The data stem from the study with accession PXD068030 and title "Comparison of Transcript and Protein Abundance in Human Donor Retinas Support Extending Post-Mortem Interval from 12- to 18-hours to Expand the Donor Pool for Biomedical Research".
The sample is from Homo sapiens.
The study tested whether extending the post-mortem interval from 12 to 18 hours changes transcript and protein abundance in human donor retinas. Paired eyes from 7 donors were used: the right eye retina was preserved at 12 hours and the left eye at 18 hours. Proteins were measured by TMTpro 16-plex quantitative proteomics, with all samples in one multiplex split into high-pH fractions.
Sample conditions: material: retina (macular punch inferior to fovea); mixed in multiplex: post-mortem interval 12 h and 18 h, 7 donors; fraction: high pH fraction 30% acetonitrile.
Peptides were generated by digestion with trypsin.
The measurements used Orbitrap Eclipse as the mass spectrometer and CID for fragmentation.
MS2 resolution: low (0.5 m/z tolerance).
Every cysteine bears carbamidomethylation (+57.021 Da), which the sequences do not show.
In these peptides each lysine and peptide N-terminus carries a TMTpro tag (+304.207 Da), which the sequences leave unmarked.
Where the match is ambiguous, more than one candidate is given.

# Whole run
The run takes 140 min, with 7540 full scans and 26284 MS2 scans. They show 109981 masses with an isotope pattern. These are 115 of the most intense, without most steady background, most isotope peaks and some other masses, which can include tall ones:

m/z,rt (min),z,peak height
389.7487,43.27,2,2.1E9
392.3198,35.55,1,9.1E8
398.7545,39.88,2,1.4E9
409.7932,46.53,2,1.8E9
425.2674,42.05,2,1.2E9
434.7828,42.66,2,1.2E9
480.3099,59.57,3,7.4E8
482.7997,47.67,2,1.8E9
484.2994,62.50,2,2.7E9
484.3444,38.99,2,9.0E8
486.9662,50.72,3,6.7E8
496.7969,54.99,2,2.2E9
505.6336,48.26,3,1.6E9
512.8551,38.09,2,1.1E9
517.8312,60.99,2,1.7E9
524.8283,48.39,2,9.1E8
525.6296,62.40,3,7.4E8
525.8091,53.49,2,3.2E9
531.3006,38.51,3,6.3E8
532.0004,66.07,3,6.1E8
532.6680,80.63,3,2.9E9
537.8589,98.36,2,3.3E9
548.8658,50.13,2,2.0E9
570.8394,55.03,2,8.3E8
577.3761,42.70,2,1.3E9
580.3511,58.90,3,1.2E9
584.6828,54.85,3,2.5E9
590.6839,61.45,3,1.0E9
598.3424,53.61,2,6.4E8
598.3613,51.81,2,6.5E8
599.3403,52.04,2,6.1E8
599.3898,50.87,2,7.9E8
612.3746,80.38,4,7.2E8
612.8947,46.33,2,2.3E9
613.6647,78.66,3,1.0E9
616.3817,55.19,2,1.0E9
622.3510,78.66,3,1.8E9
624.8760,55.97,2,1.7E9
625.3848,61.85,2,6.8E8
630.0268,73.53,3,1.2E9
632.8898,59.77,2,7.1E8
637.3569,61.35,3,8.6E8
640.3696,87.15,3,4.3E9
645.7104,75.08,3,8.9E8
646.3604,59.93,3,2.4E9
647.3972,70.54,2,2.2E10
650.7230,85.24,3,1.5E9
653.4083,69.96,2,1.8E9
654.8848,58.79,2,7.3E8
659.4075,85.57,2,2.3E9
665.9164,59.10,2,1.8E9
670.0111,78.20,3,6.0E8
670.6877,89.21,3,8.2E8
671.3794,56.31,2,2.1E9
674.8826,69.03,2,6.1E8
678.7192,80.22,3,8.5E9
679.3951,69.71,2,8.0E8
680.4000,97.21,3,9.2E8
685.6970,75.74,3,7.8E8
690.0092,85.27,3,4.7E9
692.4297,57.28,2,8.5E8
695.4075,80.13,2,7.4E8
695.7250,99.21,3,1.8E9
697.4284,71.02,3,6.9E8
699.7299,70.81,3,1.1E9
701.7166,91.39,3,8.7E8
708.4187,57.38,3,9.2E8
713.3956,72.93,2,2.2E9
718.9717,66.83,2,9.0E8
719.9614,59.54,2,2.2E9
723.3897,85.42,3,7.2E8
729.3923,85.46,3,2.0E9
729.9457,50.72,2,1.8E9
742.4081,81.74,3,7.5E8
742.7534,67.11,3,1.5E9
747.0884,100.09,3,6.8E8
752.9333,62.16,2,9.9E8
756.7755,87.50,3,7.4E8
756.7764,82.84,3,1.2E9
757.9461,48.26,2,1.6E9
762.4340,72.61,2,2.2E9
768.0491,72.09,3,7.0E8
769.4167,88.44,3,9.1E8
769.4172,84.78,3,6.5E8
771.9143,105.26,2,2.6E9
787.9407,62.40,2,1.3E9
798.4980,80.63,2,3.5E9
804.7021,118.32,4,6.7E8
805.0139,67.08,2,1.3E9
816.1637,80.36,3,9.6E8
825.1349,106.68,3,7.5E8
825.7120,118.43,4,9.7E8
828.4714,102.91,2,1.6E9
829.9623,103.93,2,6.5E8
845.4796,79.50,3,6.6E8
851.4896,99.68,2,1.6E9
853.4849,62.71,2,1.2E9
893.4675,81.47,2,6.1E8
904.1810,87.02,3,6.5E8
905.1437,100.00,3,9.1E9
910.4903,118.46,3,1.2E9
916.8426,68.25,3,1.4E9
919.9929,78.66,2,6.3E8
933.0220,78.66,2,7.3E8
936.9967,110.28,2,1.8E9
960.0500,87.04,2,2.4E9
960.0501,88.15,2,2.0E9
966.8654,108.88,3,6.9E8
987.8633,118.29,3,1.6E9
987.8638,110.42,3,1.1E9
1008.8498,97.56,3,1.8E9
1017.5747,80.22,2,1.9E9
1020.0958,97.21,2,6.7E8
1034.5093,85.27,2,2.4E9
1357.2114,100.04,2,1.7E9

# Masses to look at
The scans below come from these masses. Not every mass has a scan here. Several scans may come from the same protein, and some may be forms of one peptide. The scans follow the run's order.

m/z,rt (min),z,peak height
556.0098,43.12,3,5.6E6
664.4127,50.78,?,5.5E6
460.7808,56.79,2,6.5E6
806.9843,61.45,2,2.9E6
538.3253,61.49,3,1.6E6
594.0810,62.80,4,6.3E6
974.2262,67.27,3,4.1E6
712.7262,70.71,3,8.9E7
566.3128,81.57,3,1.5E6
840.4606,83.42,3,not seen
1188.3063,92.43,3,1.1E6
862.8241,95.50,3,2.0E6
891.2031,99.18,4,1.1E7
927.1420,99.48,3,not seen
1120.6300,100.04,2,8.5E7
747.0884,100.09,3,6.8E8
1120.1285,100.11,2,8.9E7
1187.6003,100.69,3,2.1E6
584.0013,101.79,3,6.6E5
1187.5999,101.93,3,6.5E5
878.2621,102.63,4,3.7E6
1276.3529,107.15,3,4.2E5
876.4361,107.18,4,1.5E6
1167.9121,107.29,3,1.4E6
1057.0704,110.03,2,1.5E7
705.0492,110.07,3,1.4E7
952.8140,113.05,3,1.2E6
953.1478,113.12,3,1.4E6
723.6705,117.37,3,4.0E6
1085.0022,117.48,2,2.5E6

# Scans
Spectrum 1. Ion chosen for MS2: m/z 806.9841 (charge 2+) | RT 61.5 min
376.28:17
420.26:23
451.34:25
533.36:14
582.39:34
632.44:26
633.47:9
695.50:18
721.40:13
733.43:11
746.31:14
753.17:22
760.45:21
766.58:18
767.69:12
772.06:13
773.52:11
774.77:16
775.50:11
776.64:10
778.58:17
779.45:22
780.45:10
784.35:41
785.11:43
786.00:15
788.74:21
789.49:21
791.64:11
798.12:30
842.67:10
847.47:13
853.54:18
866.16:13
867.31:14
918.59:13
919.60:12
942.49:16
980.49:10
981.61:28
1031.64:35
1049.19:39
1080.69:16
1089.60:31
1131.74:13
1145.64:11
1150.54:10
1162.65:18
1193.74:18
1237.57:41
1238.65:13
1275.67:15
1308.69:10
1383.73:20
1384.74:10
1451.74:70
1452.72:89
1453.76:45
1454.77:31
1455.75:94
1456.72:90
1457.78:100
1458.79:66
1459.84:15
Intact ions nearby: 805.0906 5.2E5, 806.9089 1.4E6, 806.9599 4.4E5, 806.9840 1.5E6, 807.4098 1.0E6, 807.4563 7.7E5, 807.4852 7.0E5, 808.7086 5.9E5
Assignments:
- b(7)+, 1031.64
- y(2)+, 582.39
- precursor-H2O++, 798.12
- y(6)+, 981.61
- b(3)+, 632.44
- y(1)+, 451.34
- b(1)+, 420.26
- b(4)+, 760.45
- b(8)+, 1162.65
- y(5)+, 853.54
- y(4)+, 766.58
- y(3)+, 695.50
- y(8)+, 1193.74
- y(7)+, 1080.69
- b(2)+, 533.36
- b(5)+, 847.47
- b(6)+, 918.59
- b(8)-NH3+, 1145.64
- b(3)+ isotope, 633.47
Hits:
1) DIVQSAIMK, probability 0.99
From: NBAS subunit of NRZ tethering complex (NBAS, A2RRP1)

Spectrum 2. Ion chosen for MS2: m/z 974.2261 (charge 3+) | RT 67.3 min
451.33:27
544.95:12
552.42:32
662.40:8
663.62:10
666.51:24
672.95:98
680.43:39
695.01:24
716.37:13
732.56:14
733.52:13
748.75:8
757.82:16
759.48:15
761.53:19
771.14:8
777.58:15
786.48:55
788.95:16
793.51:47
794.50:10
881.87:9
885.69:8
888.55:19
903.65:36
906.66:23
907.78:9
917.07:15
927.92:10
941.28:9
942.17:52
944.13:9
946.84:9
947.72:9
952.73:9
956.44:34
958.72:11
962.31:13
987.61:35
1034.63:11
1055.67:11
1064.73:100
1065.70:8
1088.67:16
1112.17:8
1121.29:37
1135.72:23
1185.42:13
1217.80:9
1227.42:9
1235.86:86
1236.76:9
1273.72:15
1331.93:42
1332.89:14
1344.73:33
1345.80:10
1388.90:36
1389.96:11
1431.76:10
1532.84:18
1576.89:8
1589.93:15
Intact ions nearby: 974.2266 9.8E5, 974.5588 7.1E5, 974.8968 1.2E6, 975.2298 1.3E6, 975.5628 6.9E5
Assignments:
- b(19)++, 1064.73
- b(11)++, 672.95
- b(22)++, 1235.86
- b(14)-H2O++, 786.48
- y(4)+, 793.51
- y(9)+, 1331.93
- y(3)+, 680.43
- b(20)++, 1121.29
- y(10)+, 1388.90
- b(7)+, 987.61
- b(11)+, 1344.73
- y(2)+, 552.42
- y(1)+, 451.33
- y(10)++, 695.01
- y(9)++, 666.51
- y(5)+, 906.66
- y(7)+, 1135.72
- b(6)+ or y(14)++, 888.55
- b(13)+, 1532.84
- b(8)+, 1088.67
- y(12)++, 788.95
- b(14)+, 1589.93
- y(15)++, 917.07
- b(10)+, 1273.72
- y(9)+ isotope, 1332.89
- b(21)++, 1185.42
- b(12)++, 716.37
- b(8)++, 544.95
- b(19)-H2O++, 1055.67
- y(6)+, 1034.63
- y(16)-H2O++, 958.72
- y(10)+ isotope, 1389.96
- y(4)+ isotope, 794.50
- b(11)+ isotope, 1345.80
- b(12)+, 1431.76
- y(8)-NH3+, 1217.80
- b(17)++, 944.13
- y(5)+ isotope, 907.78
- b(20)-H2O++, 1112.17
- y(12)+, 1576.89
- y(3)-H2O+, 662.40
Hits:
1) PVQTSAVTGQASTGPVTQIIQTK, probability 0.99
From: Host cell factor 1 (HCFC1, P51610)

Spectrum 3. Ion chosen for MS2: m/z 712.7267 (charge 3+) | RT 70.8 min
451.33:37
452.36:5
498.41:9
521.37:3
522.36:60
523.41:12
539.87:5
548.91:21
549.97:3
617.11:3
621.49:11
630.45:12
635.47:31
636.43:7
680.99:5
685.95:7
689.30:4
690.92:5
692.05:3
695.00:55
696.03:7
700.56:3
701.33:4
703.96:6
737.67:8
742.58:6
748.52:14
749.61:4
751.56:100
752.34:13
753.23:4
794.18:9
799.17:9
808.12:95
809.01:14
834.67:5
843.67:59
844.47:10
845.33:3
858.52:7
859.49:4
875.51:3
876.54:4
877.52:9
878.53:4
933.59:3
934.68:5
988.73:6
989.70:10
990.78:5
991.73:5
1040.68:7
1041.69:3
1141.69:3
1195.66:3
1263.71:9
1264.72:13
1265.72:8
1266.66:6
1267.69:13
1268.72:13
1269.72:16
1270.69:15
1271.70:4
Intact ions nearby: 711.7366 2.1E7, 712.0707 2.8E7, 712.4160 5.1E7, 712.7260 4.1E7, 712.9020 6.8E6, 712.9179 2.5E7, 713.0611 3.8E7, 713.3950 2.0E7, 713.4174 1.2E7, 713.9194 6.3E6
Assignments:
- b(10)++, 751.56
- b(11)++, 808.12
- y(2)+, 522.36
- b(12)++, 843.67
- b(9)++, 695.00
- y(1)+, 451.33
- y(3)+, 635.47
- b(7)++, 548.91
- y(4)+, 748.52
- y(2)+ isotope, 523.41
- b(8)++, 630.45
- b(8)-H2O++, 621.49
- y(5)+, 877.52
- b(6)++, 498.41
- b(11)-H2O++, 799.17
- y(3)+ isotope, 636.43
- y(6)+, 1040.68
- b(5)+, 858.52
- y(10)++, 703.96
- y(1)+ isotope, 452.36
- b(5)+ isotope, 859.49
- y(4)+ isotope, 749.61
- y(5)+ isotope, 878.53
- y(7)+, 1141.69
- y(6)+ isotope, 1041.69
Hits:
1) DYFGAHTYELLAK, probability 0.99
From: 6-phosphogluconate dehydrogenase, decarboxylating (PGD, P52209)

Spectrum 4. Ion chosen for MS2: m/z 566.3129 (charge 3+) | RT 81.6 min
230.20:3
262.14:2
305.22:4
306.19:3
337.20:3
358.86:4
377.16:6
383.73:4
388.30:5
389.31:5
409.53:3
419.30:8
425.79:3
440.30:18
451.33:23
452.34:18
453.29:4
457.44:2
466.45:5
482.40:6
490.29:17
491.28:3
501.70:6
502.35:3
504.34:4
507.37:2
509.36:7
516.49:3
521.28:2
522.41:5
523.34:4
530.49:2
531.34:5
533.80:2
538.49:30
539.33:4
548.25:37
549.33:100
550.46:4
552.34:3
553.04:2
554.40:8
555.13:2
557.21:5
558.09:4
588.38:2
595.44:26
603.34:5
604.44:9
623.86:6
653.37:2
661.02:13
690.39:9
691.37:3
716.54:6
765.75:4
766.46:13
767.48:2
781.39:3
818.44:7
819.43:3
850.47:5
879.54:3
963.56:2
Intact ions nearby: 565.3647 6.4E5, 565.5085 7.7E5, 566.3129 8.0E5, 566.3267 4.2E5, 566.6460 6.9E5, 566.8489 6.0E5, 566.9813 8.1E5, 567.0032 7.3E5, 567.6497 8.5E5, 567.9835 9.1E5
Assignments:
- b(7)++, 548.25
- b(8)-H2O++, 595.44
- b(5)++, 440.30
- y(4)+, 490.29
- b(4)+, 766.46
- b(9)++, 661.02
- y(6)+, 690.39
- b(8)++, 604.44
- y(7)+, 818.44
- y(3)+, 377.16
- y(8)++, 466.45
- y(5)+, 603.34
- b(5)+, 879.54
- y(6)+ isotope, 691.37
- y(7)+ isotope, 819.43
- y(4)+ isotope, 491.28
- b(4)+ isotope, 767.48
- y(2)+, 262.14
- b(3)+, 653.37
Hits:
1) TSCIIQSILDSR, probability 0.90
From: Fucose-1-phosphate guanylyltransferase (FPGT, O14772)

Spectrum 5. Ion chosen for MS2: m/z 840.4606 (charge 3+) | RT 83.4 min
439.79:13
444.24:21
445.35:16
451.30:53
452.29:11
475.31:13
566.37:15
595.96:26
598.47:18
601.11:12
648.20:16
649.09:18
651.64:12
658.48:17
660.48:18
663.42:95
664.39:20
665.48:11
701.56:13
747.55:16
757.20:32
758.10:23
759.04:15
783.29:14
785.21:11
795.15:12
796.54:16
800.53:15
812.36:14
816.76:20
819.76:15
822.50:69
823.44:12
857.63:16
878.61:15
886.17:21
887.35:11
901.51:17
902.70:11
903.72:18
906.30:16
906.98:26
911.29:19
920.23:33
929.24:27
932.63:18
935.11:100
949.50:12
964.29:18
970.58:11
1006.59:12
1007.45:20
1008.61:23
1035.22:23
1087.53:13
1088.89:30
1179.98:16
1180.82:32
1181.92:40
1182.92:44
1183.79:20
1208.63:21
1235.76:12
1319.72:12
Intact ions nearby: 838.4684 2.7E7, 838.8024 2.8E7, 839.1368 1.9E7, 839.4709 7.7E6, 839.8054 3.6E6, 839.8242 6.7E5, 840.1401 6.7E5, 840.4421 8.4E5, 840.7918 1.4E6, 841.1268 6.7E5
Assignments:
- y(3)+, 663.42
- y(1)+, 451.30
- b(13)-H2O++, 920.23
- b(13)++, 929.24
- b(8)++, 595.96
- b(15)++, 1035.22
- y(3)+ isotope, 664.39
- b(9)++, 660.48
- y(5)+, 901.51
- b(4)+, 747.55
- b(3)+, 648.20
- y(2)+, 566.37
- y(4)+, 800.53
- y(6)+, 1087.53
- b(9)+, 1319.72
- b(6)+, 949.50
- y(1)+ isotope, 452.29
- y(5)+ isotope, 902.70
Hits:
1) TNQVMAQIELWTHPDK, probability 0.99
From: Adenosylhomocysteinase (AHCY, P23526)

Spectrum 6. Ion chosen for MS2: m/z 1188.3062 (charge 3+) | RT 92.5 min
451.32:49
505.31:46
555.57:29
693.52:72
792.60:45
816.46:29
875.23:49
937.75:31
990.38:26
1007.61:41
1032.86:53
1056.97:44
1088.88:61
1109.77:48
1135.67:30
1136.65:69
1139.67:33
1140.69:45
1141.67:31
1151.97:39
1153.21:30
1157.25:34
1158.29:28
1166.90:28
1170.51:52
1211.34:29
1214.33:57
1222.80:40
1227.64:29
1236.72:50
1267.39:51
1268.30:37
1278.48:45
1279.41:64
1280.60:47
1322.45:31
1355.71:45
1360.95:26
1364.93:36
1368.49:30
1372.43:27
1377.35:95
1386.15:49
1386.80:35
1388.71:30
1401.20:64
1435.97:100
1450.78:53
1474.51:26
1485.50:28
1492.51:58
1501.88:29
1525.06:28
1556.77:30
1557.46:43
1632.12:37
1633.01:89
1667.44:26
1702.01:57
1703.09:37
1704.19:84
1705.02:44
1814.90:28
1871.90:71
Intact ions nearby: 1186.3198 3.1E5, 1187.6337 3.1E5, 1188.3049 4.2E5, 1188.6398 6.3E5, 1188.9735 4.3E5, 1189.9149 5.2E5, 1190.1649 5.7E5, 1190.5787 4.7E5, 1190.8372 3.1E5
Assignments:
- b(21)++, 1435.97
- y(3)+, 693.52
- y(7)+, 1136.65
- b(22)++, 1492.51
- b(17)++, 1214.33
- y(10)+, 1450.78
- y(1)+, 451.32
- b(20)++, 1386.15
- b(11)++, 875.23
- b(5)+, 1109.77
- y(4)+, 792.60
- b(18)++, 1278.48
- b(14)++, 1056.97
- y(6)+, 1007.61
- b(6)+, 1222.80
- b(19)++, 1322.45
- b(23)++, 1556.77
- b(10)-H2O++, 816.46
- b(5)++, 555.57
- y(19)++, 1227.64
- y(13)+, 1814.90
Hits:
1) KAEGDLGPSWVCGFSNLESQVLEK, probability 0.99
From: Tubulin-specific chaperone C (TBCC, Q15814)

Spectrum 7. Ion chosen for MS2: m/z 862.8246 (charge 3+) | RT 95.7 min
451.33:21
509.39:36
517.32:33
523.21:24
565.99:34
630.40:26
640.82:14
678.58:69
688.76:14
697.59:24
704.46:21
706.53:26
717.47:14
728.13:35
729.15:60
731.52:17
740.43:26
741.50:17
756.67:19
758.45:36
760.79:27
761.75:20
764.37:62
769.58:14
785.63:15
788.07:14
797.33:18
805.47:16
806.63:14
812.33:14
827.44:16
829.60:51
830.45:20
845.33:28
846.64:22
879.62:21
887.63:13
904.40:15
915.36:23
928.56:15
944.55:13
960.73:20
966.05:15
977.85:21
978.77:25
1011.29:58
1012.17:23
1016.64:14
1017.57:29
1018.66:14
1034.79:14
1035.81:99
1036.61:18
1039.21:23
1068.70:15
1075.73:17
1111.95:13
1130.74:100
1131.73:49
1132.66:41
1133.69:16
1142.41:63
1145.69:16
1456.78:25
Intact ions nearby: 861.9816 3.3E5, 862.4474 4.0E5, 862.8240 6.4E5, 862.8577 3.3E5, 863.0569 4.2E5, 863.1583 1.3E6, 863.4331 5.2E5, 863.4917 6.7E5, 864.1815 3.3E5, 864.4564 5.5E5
Assignments:
- b(7)+, 1130.74
- b(17)++, 1035.81
- b(10)++, 678.58
- b(19)++, 1142.41
- y(14)++, 729.15
- y(7)+, 829.60
- b(7)+ isotope, 1131.73
- y(6)+, 758.45
- b(6)++, 509.39
- b(11)++, 728.13
- b(7)++, 565.99
- y(4)+, 517.32
- b(6)+, 1017.57
- y(5)+, 630.40
- y(6)-H2O+, 740.43
- y(14)+, 1456.78
- b(15)++, 915.36
- b(14)++, 879.62
- y(7)+ isotope, 830.45
- b(12)++, 756.67
- y(9)+, 1075.73
- y(8)+, 928.56
- b(5)+, 904.40
- y(15)++, 785.63
- b(6)+ isotope, 1018.66
Hits:
1) ELQTQILPGAVGFVAQLNVER, probability 0.99
From: GDP-D-glucose phosphorylase 1 (GDPGP1, Q6ZNW5)

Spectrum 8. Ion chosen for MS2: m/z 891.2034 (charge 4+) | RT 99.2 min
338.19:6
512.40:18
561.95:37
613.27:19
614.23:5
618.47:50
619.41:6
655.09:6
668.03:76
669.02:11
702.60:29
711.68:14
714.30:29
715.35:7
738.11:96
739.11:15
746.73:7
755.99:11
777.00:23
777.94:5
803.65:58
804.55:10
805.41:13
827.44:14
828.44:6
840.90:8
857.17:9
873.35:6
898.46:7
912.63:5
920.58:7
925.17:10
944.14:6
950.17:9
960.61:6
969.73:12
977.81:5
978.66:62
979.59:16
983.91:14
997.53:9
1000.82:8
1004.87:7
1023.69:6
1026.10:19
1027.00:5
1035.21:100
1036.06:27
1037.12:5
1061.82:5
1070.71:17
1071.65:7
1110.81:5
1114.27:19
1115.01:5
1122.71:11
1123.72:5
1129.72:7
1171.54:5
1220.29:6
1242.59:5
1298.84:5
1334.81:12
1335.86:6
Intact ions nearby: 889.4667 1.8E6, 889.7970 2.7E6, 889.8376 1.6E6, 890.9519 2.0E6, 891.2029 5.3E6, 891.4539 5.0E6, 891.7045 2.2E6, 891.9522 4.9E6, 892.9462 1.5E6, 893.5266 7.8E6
Assignments:
- y(19)++, 1035.21
- b(9)++, 668.03
- y(18)++, 978.66
- b(12)++, 803.65
- b(8)++, 618.47
- b(7)++, 561.95
- y(5)+, 714.30
- y(14)++, 777.00
- y(21)++, 1114.27
- y(4)+, 613.27
- y(19)-H2O++, 1026.10
- y(20)++, 1070.71
- b(10)++, 711.68
- y(6)+, 827.44
- b(9)+, 1334.81
- b(7)+, 1122.71
- b(15)++, 925.17
- y(15)++, 857.17
- y(8)+, 997.53
- y(5)+ isotope, 715.35
- y(7)+, 898.46
- y(2)+, 338.19
- y(23)++, 1220.29
- y(6)+ isotope, 828.44
- b(9)+ isotope, 1335.86
- b(6)+, 1023.69
- y(4)+ isotope, 614.23
- b(7)+ isotope, 1123.72
Hits:
1) LYQSNLVLVSAIN(deam)GACPAGGCLVALTCDYR via the M+1 peak, probability 0.90
From: Enoyl-CoA delta isomerase 1, mitochondrial (ECI1, P42126)

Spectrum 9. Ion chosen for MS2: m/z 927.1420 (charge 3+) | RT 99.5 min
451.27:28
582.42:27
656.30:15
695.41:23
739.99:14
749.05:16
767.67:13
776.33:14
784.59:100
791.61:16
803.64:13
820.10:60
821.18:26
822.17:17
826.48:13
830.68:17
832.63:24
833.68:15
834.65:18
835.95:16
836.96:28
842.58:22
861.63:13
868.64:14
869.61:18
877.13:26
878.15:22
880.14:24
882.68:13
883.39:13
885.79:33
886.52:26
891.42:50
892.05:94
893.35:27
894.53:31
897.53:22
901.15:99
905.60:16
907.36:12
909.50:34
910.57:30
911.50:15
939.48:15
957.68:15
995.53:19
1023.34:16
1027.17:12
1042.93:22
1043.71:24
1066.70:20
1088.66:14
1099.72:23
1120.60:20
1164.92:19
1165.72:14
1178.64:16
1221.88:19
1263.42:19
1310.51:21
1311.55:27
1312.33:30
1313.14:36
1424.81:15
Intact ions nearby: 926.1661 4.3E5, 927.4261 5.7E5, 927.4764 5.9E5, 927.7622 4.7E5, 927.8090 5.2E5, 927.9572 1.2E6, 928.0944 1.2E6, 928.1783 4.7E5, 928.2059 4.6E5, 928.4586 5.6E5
Assignments:
- y(1)+, 451.27
- y(2)+, 582.42
- b(9)+, 1311.55
- y(4)+, 832.63
- b(16)++, 1099.72
- y(3)+, 695.41
- b(15)++, 1042.93
- y(6)+, 1066.70
- y(5)+, 995.53
- b(17)++, 1164.92
- y(7)-NH3+, 1178.64
- y(10)++, 791.61
- b(9)++, 656.30
- y(4)+ isotope, 833.68
- b(10)+, 1424.81
- b(6)+, 939.48
- y(15)++, 1088.66
Hits:
1) GIEYGDMQLICEAYHLMK, probability 0.99
From: 6-phosphogluconate dehydrogenase, decarboxylating (PGD, P52209)

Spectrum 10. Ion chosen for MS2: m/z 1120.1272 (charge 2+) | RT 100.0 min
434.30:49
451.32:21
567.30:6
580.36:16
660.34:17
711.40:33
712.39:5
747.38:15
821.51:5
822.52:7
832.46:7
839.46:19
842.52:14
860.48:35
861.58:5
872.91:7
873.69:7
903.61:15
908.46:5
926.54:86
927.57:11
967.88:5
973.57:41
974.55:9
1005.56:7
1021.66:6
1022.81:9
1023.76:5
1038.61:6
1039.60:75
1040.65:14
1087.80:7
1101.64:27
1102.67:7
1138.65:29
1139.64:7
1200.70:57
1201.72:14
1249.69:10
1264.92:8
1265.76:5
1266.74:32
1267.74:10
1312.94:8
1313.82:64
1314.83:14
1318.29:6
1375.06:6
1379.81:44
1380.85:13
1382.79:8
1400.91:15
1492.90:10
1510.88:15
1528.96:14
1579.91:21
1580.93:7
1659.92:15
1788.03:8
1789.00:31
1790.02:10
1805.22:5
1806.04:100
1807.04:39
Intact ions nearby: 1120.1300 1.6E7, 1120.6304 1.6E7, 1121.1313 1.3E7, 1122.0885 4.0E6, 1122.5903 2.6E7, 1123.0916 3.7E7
Assignments:
- y(13)+, 1806.04
- y(5)+, 926.54
- y(6)+, 1039.60
- b(9)+, 1313.82
- b(8)+, 1200.70
- b(1)+, 434.30
- y(9)+, 1379.81
- b(6)+, 973.57
- y(13)+ isotope, 1807.04
- b(5)+, 860.48
- y(3)+, 711.40
- y(8)+, 1266.74
- b(13)+, 1789.00
- y(7)+, 1138.65
- b(7)+, 1101.64
- y(11)+, 1579.91
- y(1)+, 451.32
- y(4)+, 839.46
- b(3)+, 660.34
- y(2)+, 580.36
- b(12)+, 1659.92
- b(11)-H2O+, 1510.88
- b(4)+, 747.38
- y(13)++, 903.61
- b(10)+, 1400.91
- b(9)+ isotope, 1314.83
- b(8)+ isotope, 1201.72
- b(5)-H2O+, 842.52
- y(6)+ isotope, 1040.65
- b(11)+, 1528.96
- y(9)+ isotope, 1380.85
- y(5)+ isotope, 927.57
- y(10)+, 1492.90
- y(8)+ isotope, 1267.74
- b(13)+ isotope, 1790.02
- y(8)-NH3+, 1249.69
- b(6)+ isotope, 974.55
- y(13)-H2O+, 1788.03
- b(10)-H2O+, 1382.79
- b(7)+ isotope, 1102.67
- y(4)-NH3+, 822.52
- y(11)+ isotope, 1580.93
- a(5)+, 832.46
- y(7)+ isotope, 1139.64
- y(6)-H2O+, 1021.66
- y(3)+ isotope, 712.39
- y(5)-H2O+, 908.46
- y(4)-H2O+, 821.51
- b(5)+ isotope, 861.58
Hits:
1) EPESILQVLSQMEK, probability 0.99
From: Aspartate aminotransferase, cytoplasmic (GOT1, P17174)

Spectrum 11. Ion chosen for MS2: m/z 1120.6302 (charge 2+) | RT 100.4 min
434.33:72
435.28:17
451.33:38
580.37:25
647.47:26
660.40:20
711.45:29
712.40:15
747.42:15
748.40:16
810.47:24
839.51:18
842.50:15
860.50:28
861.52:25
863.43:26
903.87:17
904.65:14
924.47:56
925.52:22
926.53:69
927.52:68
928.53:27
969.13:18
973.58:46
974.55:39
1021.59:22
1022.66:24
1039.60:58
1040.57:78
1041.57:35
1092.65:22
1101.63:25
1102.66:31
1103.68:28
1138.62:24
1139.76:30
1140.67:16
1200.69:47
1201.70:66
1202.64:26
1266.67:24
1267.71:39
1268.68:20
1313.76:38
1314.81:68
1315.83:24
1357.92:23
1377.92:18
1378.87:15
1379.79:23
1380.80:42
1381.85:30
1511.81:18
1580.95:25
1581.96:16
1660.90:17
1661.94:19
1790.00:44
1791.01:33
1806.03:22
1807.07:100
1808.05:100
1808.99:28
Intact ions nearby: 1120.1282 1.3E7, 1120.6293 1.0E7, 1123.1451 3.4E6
Assignments:
- y(13)+, 1807.07
- y(13)+ isotope, 1808.05
- b(1)+, 434.33
- y(5)+, 926.53
- b(9)+, 1314.81
- b(8)+, 1201.70
- y(6)+, 1039.60
- b(6)+, 973.58
- b(13)+, 1790.00
- y(9)+, 1380.80
- y(8)+, 1267.71
- y(1)+, 451.33
- b(13)+ isotope, 1791.01
- b(7)+, 1102.66
- y(9)+ isotope, 1381.85
- y(3)+, 711.45
- b(5)+, 860.50
- b(8)+ isotope, 1202.64
- y(2)+, 580.37
- y(11)+, 1580.95
- y(6)-NH3+, 1022.66
- y(7)+, 1138.62
- b(9)+ isotope, 1315.83
- y(6)-H2O+, 1021.59
- y(8)+ isotope, 1268.68
- b(3)+, 660.40
- b(12)+ isotope, 1661.94
- y(4)+, 839.51
- b(11)-H2O+, 1511.81
- b(12)+, 1660.90
- b(1)+ isotope, 435.28
- y(11)+ isotope, 1581.96
- b(5)-H2O+, 842.50
- y(3)+ isotope, 712.40
- b(4)+, 747.42
Hits:
1) EPESILQ(deam)VLSQMEK, probability 0.50
2) EPESILQVLSQMEK via the M+1 peak, probability 0.40
From: Aspartate aminotransferase, cytoplasmic (GOT1, P17174)

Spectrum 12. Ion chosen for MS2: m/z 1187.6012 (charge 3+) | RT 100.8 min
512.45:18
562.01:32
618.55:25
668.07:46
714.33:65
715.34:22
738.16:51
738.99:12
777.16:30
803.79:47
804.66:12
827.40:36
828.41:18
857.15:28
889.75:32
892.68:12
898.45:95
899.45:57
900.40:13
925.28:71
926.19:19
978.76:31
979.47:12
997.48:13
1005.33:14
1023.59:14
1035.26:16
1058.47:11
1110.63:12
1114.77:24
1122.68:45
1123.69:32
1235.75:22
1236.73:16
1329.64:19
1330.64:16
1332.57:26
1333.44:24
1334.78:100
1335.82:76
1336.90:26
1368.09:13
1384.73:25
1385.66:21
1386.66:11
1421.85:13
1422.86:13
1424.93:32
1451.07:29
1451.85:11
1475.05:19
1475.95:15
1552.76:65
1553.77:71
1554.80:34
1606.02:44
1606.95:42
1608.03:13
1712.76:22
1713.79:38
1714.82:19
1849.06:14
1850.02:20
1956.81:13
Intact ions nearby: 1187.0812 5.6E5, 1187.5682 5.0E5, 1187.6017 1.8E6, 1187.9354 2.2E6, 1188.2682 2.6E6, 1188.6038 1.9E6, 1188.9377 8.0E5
Assignments:
- b(9)+, 1334.78
- y(7)+, 898.45
- b(9)+ isotope, 1335.82
- y(14)+ isotope, 1553.77
- b(15)++, 925.28
- y(14)+, 1552.76
- y(5)+, 714.33
- y(7)+ isotope, 899.45
- b(9)++, 668.07
- b(7)+, 1122.68
- b(12)+, 1606.02
- b(12)+ isotope, 1606.95
- y(6)+, 827.40
- b(7)+ isotope, 1123.69
- b(14)++, 889.75
- b(7)++, 562.01
- y(18)++, 978.76
- y(14)++, 777.16
- y(15)++, 857.15
- b(23)++, 1332.57
- b(8)++, 618.55
- y(12)+, 1384.73
- y(5)+ isotope, 715.34
- b(8)+, 1235.75
- y(15)+, 1712.76
- y(12)+ isotope, 1385.66
- b(15)+ isotope, 1850.02
- b(26)++, 1475.05
- b(6)++, 512.45
- y(6)+ isotope, 828.41
- b(8)+ isotope, 1236.73
- y(19)++, 1035.26
- b(16)++, 1005.33
- b(6)+, 1023.59
- b(15)+, 1849.06
- y(8)+, 997.48
- b(10)+ isotope, 1422.86
- b(10)+, 1421.85
- b(24)++, 1368.09
- y(16)++, 892.68
- y(9)+, 1110.63
- y(8)-H2O+, 979.47
Hits:
1) LYQSNLVLVSAIN(deam)GACPAGGCLVALTCDYR, probability 0.85
From: Enoyl-CoA delta isomerase 1, mitochondrial (ECI1, P42126)

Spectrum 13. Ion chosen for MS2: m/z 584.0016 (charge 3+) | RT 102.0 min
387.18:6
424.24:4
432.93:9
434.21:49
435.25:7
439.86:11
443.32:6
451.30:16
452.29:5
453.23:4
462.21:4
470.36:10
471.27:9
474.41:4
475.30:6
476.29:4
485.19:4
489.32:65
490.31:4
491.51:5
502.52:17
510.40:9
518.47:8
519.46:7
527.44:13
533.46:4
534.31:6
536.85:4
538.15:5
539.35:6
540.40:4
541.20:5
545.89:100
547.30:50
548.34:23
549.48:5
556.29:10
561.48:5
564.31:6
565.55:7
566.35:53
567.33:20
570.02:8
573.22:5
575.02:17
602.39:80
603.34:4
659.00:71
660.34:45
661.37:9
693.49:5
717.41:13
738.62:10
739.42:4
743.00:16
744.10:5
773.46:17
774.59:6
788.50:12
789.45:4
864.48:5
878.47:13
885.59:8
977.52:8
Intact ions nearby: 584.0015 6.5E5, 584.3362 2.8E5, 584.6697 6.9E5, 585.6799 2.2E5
Assignments:
- b(7)++, 545.89
- b(8)++, 602.39
- b(9)++, 659.00
- b(6)++, 489.32
- y(4)+, 547.30
- y(3)+, 434.21
- y(5)+, 660.34
- y(4)+ isotope, 548.34
- y(6)+, 773.46
- b(5)+, 878.47
- b(11)++, 788.50
- y(5)+ isotope, 661.37
- b(6)+, 977.52
- y(3)+ isotope, 435.25
- y(6)++, 387.18
- y(6)+ isotope, 774.59
Hits:
1) VDPFDVLILCVR, probability 0.99
From: Sodium-coupled neutral amino acid transporter 3 (SLC38A3, Q99624)

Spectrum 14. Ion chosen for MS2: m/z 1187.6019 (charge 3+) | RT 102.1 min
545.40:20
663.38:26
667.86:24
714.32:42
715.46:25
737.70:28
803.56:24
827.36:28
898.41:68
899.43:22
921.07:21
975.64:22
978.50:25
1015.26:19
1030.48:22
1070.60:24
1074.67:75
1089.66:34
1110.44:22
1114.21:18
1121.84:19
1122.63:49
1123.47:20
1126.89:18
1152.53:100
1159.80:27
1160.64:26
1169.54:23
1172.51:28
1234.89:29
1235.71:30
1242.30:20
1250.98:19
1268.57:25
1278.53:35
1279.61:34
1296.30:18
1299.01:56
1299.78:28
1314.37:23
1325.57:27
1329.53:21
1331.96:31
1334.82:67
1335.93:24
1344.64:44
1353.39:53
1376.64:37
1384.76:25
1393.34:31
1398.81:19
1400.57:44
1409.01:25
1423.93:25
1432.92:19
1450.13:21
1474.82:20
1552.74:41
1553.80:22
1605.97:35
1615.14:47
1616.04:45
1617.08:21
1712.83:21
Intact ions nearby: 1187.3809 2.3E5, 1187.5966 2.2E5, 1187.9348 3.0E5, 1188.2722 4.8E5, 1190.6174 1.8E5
The same precursor as scan 12. Shared peaks include scan 12's y(5)+, y(6)+, y(7)+, y(9)+, y(12)+, y(14)+, y(15)+ and y(18)++.
Assignments:
- y(7)+, 898.41
- b(9)+, 1334.82
- b(7)+, 1122.63
- y(5)+, 714.32
- y(14)+, 1552.74
- b(12)+, 1605.97
- b(23)++, 1331.96
- b(8)+, 1235.71
- y(6)+, 827.36
- y(5)+ isotope, 715.46
- y(18)++, 978.50
- y(12)+, 1384.76
- b(9)+ isotope, 1335.93
- y(20)++, 1070.60
- y(14)+ isotope, 1553.80
- y(9)+, 1110.44
- y(7)+ isotope, 899.43
- y(17)++, 921.07
- y(15)+, 1712.83
- b(7)+ isotope, 1123.47
- b(26)++ or b(11)-H2O+, 1474.82
- y(21)++, 1114.21
Hits:
1) LYQSNLVLVSAIN(deam)GACPAGGCLVALTCDYR, probability 0.85
From: Enoyl-CoA delta isomerase 1, mitochondrial (ECI1, P42126)

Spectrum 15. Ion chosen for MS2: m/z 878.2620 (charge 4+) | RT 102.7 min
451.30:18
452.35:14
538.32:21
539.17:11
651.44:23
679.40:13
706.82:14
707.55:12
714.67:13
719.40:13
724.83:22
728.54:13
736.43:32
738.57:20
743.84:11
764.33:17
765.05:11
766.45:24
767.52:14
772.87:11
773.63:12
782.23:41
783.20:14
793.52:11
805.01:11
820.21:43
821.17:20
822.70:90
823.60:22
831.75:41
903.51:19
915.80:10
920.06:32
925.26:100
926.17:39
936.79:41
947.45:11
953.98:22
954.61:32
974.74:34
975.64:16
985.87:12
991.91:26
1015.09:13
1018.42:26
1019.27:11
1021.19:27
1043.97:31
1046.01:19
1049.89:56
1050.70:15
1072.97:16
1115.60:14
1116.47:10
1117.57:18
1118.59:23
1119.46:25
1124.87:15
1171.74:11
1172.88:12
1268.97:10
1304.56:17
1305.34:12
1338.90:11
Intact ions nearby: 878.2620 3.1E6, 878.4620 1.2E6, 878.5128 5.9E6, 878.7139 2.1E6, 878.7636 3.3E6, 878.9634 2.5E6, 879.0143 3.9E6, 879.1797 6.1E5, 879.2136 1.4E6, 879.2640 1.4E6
Assignments:
- y(14)++, 925.26
- b(14)-H2O++, 822.70
- b(18)++, 1049.89
- y(12)++ or y(20)+++, 820.21
- b(14)++, 831.75
- b(16)++, 936.79
- y(19)+++ or b(13)++, 782.23
- y(15)++, 974.74
- b(7)+, 954.61
- y(4)+, 766.45
- y(3)+, 651.44
- y(2)+, 538.32
- b(12)++, 738.57
- y(5)+, 903.51
- y(1)+, 451.30
- b(23)++, 1304.56
- y(18)++, 1115.60
- y(4)+ isotope, 767.52
- b(5)+, 728.54
- y(19)++, 1172.88
- b(11)+, 1338.90
- b(22)++, 1268.97
Hits:
1) APVVGILVLDGHSVPLPEPLEVAHDLSK, probability 0.99
From: LLGL scribble cell polarity complex component 2 (LLGL2, Q6P1M3)

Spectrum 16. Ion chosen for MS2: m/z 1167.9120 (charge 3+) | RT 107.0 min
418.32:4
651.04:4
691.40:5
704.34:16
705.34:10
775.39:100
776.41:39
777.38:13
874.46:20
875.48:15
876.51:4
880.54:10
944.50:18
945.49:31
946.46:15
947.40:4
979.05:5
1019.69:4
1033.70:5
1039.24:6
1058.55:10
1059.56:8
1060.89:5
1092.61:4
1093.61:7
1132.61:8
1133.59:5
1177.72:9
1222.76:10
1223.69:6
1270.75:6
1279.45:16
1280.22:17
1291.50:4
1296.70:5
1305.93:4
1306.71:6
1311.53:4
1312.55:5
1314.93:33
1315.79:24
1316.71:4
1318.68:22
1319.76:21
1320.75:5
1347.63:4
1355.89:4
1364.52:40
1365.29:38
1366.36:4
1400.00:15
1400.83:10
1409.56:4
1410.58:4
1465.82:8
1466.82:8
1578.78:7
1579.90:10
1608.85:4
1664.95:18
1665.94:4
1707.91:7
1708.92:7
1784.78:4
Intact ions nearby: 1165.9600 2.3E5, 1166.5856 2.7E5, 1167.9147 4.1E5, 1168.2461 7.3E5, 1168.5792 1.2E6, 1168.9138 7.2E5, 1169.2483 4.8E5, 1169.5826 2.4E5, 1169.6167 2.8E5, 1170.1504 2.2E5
Assignments:
- y(6)+, 775.39
- b(22)++, 1364.52
- y(6)+ isotope, 776.41
- b(21)++, 1314.93
- y(8)+, 945.49
- b(10)+, 1318.68
- b(10)+ isotope, 1319.76
- y(7)+, 874.46
- b(6)+, 944.50
- y(5)+, 704.34
- b(20)++ or y(22)++, 1279.45
- y(8)+ isotope, 946.46
- b(23)++, 1400.00
- b(19)++, 1222.76
- y(9)+, 1058.55
- b(11)+ isotope, 1466.82
- y(9)+ isotope, 1059.56
- b(11)+, 1465.82
- b(8)+, 1132.61
- b(12)+, 1578.78
- b(13)+ isotope, 1708.92
- b(13)+, 1707.91
- b(3)+, 691.40
- b(8)+ isotope, 1133.59
- b(1)+, 418.32
- y(18)++, 1092.61
Hits:
1) LLCGPVSTSVFLEDCSDCVLAVACQQLR, probability 0.90
From: Tubulin-specific chaperone C (TBCC, Q15814)

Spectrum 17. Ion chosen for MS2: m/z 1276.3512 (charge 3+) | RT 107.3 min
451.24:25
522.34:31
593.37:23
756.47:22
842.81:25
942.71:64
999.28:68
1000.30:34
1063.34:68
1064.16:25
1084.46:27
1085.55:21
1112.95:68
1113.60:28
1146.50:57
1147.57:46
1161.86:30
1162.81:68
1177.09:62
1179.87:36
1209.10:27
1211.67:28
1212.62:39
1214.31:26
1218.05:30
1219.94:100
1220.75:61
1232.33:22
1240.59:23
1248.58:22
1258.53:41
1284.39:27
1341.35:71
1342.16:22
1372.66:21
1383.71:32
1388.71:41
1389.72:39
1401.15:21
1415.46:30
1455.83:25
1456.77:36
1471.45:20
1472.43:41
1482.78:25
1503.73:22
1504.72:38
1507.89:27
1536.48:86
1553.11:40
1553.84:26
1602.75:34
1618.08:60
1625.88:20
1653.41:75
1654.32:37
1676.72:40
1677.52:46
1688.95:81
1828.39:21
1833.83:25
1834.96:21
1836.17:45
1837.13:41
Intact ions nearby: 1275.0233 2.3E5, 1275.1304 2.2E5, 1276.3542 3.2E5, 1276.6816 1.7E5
Assignments:
- b(21)++, 1219.94
- b(26)++, 1536.48
- b(29)++, 1688.95
- b(28)++, 1653.41
- b(23)++, 1341.35
- b(20)++, 1162.81
- b(19)++, 1112.95
- y(6)+ or b(17)++, 999.28
- b(18)++, 1063.34
- b(16)++, 942.71
- b(27)++, 1618.08
- y(7)+, 1146.50
- y(7)+ isotope, 1147.57
- y(9)+, 1388.71
- y(28)++, 1676.72
- b(10)+, 1212.62
- y(9)+ isotope, 1389.72
- y(11)+, 1602.75
- y(2)+, 522.34
- b(22)++, 1284.39
- b(8)+, 1084.46
- y(25)++, 1507.89
- y(1)+, 451.24
- b(14)++, 842.81
- y(3)+, 593.37
- y(4)+, 756.47
- y(10)+, 1503.73
- y(22)++, 1372.66
- b(8)+ isotope, 1085.55
- b(25)++, 1471.45
Hits:
1) GLPQLGTLGAGN(deam)HYAEIQVVDEIFNEYAAK, probability 0.45
2) GLPQLGTLGAGNHYAEIQ(deam)VVDEIFNEYAAK, probability 0.30
3) GLPQLGTLGAGNHYAEIQVVDEIFN(deam)EYAAK, probability 0.10
From: RNA-splicing ligase RtcB homolog (RTCB, Q9Y3I0), if the peptide is right

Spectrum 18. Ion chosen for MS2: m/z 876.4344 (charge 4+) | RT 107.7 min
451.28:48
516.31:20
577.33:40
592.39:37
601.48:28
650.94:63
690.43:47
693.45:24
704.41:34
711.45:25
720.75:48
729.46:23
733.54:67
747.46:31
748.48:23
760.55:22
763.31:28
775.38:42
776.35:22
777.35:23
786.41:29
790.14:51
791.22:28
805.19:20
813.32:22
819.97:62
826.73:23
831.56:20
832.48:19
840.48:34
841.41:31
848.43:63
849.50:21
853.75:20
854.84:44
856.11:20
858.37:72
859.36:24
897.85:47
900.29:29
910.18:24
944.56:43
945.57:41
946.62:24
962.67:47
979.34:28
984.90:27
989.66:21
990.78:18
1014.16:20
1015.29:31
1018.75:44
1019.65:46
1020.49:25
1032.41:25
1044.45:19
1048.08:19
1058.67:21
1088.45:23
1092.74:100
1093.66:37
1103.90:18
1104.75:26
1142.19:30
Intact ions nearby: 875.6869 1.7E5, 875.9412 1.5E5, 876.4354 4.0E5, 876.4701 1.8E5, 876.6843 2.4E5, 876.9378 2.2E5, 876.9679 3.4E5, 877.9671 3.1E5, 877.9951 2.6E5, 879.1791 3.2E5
Assignments:
- y(18)++, 1092.74
- y(16)++, 962.67
- y(15)++, 897.85
- b(6)+, 944.56
- y(6)+, 775.38
- y(14)++, 840.48
- y(5)+, 704.41
- y(19)++, 1142.19
- y(13)++, 760.55
- y(6)+ isotope, 776.35
- y(9)+, 1058.67
Hits:
1) LLCGPVSTSVFLEDCSDCVLAVACQQLR via the M+1 peak, probability 0.90
From: Tubulin-specific chaperone C (TBCC, Q15814)

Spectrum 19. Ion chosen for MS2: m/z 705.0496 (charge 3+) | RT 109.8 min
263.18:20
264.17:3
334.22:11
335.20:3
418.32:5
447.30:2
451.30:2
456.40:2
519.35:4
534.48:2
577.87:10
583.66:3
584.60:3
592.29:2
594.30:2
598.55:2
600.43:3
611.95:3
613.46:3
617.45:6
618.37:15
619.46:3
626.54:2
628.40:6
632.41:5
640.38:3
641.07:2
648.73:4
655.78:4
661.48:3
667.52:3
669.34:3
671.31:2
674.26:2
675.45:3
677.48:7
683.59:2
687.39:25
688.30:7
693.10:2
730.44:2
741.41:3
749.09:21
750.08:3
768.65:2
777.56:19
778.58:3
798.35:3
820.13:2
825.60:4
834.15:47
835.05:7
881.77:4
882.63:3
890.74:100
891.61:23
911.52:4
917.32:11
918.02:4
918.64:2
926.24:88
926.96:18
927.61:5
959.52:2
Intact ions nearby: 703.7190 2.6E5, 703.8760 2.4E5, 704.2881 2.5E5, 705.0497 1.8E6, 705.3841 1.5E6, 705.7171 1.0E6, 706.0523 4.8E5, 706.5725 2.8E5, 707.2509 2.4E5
Assignments:
- b(13)++, 890.74
- b(14)++, 926.24
- b(12)++, 834.15
- b(10)++, 749.09
- y(2)+, 263.18
- b(11)++, 777.56
- y(3)+, 334.22
- b(14)-H2O++, 917.32
- b(7)++, 577.87
- y(6)+, 617.45
- b(5)+, 911.52
- b(3)+, 741.41
- y(9)+, 959.52
- y(4)+, 447.30
- y(7)+, 730.44
Hits:
1) YCIGLNETQLGIIAPF, probability 0.90
From: Enoyl-CoA delta isomerase 1, mitochondrial (ECI1, P42126)

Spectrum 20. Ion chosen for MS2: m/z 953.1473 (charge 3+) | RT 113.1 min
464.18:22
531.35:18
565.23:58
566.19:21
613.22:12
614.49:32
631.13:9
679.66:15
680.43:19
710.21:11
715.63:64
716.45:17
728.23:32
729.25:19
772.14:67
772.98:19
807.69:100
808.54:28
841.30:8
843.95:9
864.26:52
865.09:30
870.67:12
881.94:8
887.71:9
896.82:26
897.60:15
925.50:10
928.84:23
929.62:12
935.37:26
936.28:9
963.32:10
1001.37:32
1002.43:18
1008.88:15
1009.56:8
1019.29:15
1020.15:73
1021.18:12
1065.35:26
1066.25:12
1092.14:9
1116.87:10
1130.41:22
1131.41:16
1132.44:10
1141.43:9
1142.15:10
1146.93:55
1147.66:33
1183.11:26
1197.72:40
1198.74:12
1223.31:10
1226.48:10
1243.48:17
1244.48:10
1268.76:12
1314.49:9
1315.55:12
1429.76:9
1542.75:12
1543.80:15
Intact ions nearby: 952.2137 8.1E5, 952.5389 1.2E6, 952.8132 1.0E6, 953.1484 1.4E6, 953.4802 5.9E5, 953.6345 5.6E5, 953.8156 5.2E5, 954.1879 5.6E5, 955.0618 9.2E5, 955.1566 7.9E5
Assignments:
- b(12)++, 807.69
- b(11)++, 772.14
- b(10)++, 715.63
- y(4)+, 565.23
- b(17)++, 1146.93
- b(13)++, 864.26
- y(5)+, 728.23
- y(7)+, 1001.37
- b(8)++, 614.49
- b(16)++, 1065.35
- y(8)+, 1130.41
- y(3)+, 464.18
- y(4)+ isotope, 566.19
- y(5)+ isotope, 729.25
- b(2)+, 531.35
- y(7)+ isotope, 1002.43
- y(9)+, 1243.48
- y(8)+ isotope, 1131.41
- b(11)+ isotope, 1543.80
- b(11)+, 1542.75
- y(5)-H2O+, 710.21
- y(9)-NH3+, 1226.48
- y(9)+ isotope, 1244.48
- b(10)+, 1429.76
- y(10)+, 1314.49
- y(6)+, 841.30
Hits:
1) IIPDQDQLMAIALECIYTCER via the M+1 peak, probability 0.90
From: NBAS subunit of NRZ tethering complex (NBAS, A2RRP1)

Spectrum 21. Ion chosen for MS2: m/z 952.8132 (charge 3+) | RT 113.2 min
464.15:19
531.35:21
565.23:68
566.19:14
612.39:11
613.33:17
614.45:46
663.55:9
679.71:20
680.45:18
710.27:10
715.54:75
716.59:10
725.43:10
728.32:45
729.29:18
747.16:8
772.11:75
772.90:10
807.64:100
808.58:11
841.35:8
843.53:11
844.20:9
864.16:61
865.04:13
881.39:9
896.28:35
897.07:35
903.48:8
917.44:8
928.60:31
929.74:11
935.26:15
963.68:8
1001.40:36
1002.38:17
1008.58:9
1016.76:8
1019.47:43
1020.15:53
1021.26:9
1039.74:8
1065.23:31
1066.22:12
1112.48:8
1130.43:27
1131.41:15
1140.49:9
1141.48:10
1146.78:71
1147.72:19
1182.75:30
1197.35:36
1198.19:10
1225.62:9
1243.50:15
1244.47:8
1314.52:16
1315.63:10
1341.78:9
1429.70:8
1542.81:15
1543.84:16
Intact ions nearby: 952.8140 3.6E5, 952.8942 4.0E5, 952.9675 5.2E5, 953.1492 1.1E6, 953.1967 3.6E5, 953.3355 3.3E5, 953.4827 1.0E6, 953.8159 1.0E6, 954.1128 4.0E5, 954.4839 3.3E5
Assignments:
- b(12)++, 807.64
- b(11)++, 772.11
- b(10)++, 715.54
- b(17)++, 1146.78
- y(4)+, 565.23
- b(13)++, 864.16
- b(8)++, 614.45
- y(5)+, 728.32
- b(18)++, 1197.35
- y(7)+, 1001.40
- b(14)++, 928.60
- b(16)++, 1065.23
- y(8)+, 1130.43
- b(2)+, 531.35
- y(3)+, 464.15
- y(5)+ isotope, 729.29
- y(7)+ isotope, 1002.38
- y(10)+, 1314.52
- b(11)+ isotope, 1543.84
- y(9)+, 1243.50
- b(11)+, 1542.81
- y(8)+ isotope, 1131.41
- y(4)+ isotope, 566.19
- a(5)+, 843.53
- b(4)-H2O+, 725.43
- y(10)+ isotope, 1315.63
- y(5)-H2O+, 710.27
- b(20)++ or b(9)-NH3+, 1341.78
- b(15)++, 1008.58
- y(6)+, 841.35
- y(8)-H2O+, 1112.48
- b(10)+, 1429.70
- y(9)+ isotope, 1244.47
Hits:
1) IIPDQDQLMAIALECIYTCER, probability 0.99
From: NBAS subunit of NRZ tethering complex (NBAS, A2RRP1)

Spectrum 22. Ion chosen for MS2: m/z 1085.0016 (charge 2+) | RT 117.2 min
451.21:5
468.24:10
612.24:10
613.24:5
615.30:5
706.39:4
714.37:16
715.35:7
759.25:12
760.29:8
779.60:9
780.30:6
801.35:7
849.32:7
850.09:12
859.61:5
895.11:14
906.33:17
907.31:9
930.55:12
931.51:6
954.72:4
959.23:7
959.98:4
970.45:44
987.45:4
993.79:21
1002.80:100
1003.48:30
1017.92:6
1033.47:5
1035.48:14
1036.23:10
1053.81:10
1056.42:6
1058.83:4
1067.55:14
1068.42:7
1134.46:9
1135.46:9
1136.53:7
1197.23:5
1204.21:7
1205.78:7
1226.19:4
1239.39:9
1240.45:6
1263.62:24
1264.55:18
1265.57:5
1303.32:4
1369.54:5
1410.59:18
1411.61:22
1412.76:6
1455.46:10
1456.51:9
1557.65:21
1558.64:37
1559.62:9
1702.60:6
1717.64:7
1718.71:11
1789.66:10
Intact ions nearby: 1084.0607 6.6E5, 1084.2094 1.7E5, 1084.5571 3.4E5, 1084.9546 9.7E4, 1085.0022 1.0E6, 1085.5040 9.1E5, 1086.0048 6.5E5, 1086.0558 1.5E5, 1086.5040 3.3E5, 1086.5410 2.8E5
Assignments:
- b(6)-NH3+, 970.45
- b(8)+, 1263.62
- b(10)+, 1557.65
- b(8)+ isotope, 1264.55
- b(9)+, 1410.59
- y(7)+, 906.33
- b(3)+, 714.37
- y(8)+, 1035.48
- b(5)+, 930.55
- y(6)+, 759.25
- y(5)+, 612.24
- y(12)+, 1455.46
- b(1)+, 468.24
- b(7)+, 1134.46
- y(7)+ isotope, 907.31
- y(12)+ isotope, 1456.51
- y(10)+, 1239.39
- b(4)+, 801.35
- b(3)+ isotope, 715.35
- b(11)+, 1717.64
- y(10)+ isotope, 1240.45
- b(5)+ isotope, 931.51
- b(2)+, 615.30
- y(5)+ isotope, 613.24
- b(6)+, 987.45
Hits:
1) YFVSEGFEFFCAQSF, probability 0.99
From: Aspartate aminotransferase, cytoplasmic (GOT1, P17174)

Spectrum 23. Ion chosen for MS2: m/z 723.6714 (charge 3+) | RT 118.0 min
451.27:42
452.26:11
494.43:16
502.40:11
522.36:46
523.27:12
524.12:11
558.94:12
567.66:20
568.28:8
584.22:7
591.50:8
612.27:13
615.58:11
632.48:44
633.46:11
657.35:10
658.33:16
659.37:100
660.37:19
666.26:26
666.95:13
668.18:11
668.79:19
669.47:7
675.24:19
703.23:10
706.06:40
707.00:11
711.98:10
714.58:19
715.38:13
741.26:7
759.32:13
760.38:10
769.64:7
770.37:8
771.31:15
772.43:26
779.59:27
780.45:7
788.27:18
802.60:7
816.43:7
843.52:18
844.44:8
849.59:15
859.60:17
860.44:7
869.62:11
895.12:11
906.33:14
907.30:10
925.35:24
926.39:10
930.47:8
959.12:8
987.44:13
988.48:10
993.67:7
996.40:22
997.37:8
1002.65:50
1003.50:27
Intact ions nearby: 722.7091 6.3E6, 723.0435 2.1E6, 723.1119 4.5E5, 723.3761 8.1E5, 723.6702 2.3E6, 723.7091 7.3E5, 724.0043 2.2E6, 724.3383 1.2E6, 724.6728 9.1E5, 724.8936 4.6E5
The same neutral mass as scan 22, at another charge. Recurring here: scan 22's b(5)+, b(6)+, y(5)+, y(6)+ and y(7)+.
Assignments:
- b(14)++, 1002.65
- b(8)++, 632.48
- b(9)++, 706.06
- b(10)++, 779.59
- b(11)++, 859.60
- y(7)+, 906.33
- y(5)+, 612.27
- y(6)+, 759.32
- b(6)+, 987.44
- b(12)++, 895.12
- y(7)+ isotope, 907.30
- b(6)+ isotope, 988.48
- b(13)++, 959.12
- b(5)+, 930.47
- y(6)-H2O+, 741.26
- b(14)-H2O++, 993.67
Hits:
1) YFVSEGFEFFCAQSF, probability 0.90
From: Aspartate aminotransferase, cytoplasmic (GOT1, P17174)

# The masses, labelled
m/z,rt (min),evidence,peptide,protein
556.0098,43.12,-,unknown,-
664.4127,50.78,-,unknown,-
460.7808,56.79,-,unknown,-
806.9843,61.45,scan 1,DIVQSAIMK,NBAS
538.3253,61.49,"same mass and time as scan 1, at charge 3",DIVQSAIMK,NBAS
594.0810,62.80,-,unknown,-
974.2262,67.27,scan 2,PVQTSAVTGQASTGPVTQIIQTK,HCFC1
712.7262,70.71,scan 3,DYFGAHTYELLAK,PGD
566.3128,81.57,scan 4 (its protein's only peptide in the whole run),TSCIIQSILDSR,FPGT (rests on one peptide)
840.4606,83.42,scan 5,TNQVMAQIELWTHPDK,AHCY
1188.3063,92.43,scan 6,KAEGDLGPSWVCGFSNLESQVLEK,TBCC
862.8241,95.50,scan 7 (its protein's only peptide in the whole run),ELQTQILPGAVGFVAQLNVER,GDPGP1 (rests on one peptide)
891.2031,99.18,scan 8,LYQSNLVLVSAIN(deam)GACPAGGCLVALTCDYR via the M+1 peak,ECI1
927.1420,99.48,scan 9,GIEYGDMQLICEAYHLMK,PGD
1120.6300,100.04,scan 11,EPESILQ(deam)VLSQMEK (uncertain),GOT1
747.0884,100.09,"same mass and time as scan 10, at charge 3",EPESILQVLSQMEK,GOT1
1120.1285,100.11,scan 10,EPESILQVLSQMEK,GOT1
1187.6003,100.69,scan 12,LYQSNLVLVSAIN(deam)GACPAGGCLVALTCDYR,ECI1
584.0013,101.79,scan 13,VDPFDVLILCVR,SLC38A3
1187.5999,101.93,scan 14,LYQSNLVLVSAIN(deam)GACPAGGCLVALTCDYR,ECI1
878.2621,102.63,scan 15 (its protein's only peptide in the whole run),APVVGILVLDGHSVPLPEPLEVAHDLSK,LLGL2 (rests on one peptide)
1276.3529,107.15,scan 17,GLPQLGTLGAGN(deam)HYAEIQVVDEIFNEYAAK (only a guess),"RTCB, if the peptide is right"
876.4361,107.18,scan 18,LLCGPVSTSVFLEDCSDCVLAVACQQLR via the M+1 peak,TBCC
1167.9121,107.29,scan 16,LLCGPVSTSVFLEDCSDCVLAVACQQLR,TBCC
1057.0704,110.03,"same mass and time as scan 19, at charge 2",YCIGLNETQLGIIAPF,ECI1
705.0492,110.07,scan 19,YCIGLNETQLGIIAPF,ECI1
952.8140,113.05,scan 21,IIPDQDQLMAIALECIYTCER,NBAS
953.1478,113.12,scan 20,IIPDQDQLMAIALECIYTCER via the M+1 peak,NBAS
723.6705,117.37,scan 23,YFVSEGFEFFCAQSF,GOT1
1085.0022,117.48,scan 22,YFVSEGFEFFCAQSF,GOT1

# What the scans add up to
- Scans 1, 20 and 21: 2 peptides of NBAS subunit of NRZ tethering complex (NBAS, A2RRP1). These scans cover residues 984-1004 and 2035-2043 of its 2371 residues.
- Scans 3 and 9: 2 peptides of 6-phosphogluconate dehydrogenase, decarboxylating (PGD, P52209). These scans cover residues 189-206 and 448-460 of its 483 residues.
- Scans 6, 16 and 18: 2 peptides of Tubulin-specific chaperone C (TBCC, Q15814). These scans cover residues 173-196 and 235-262 of its 346 residues.
- Scans 8, 12, 14 and 19: 2 peptides of Enoyl-CoA delta isomerase 1, mitochondrial (ECI1, P42126). These scans cover residues 135-164 and 172-187 of its 302 residues.
- Scans 10, 11, 22 and 23: 2 peptides of Aspartate aminotransferase, cytoplasmic (GOT1, P17174). These scans cover residues 243-257 and 277-290 of its 413 residues.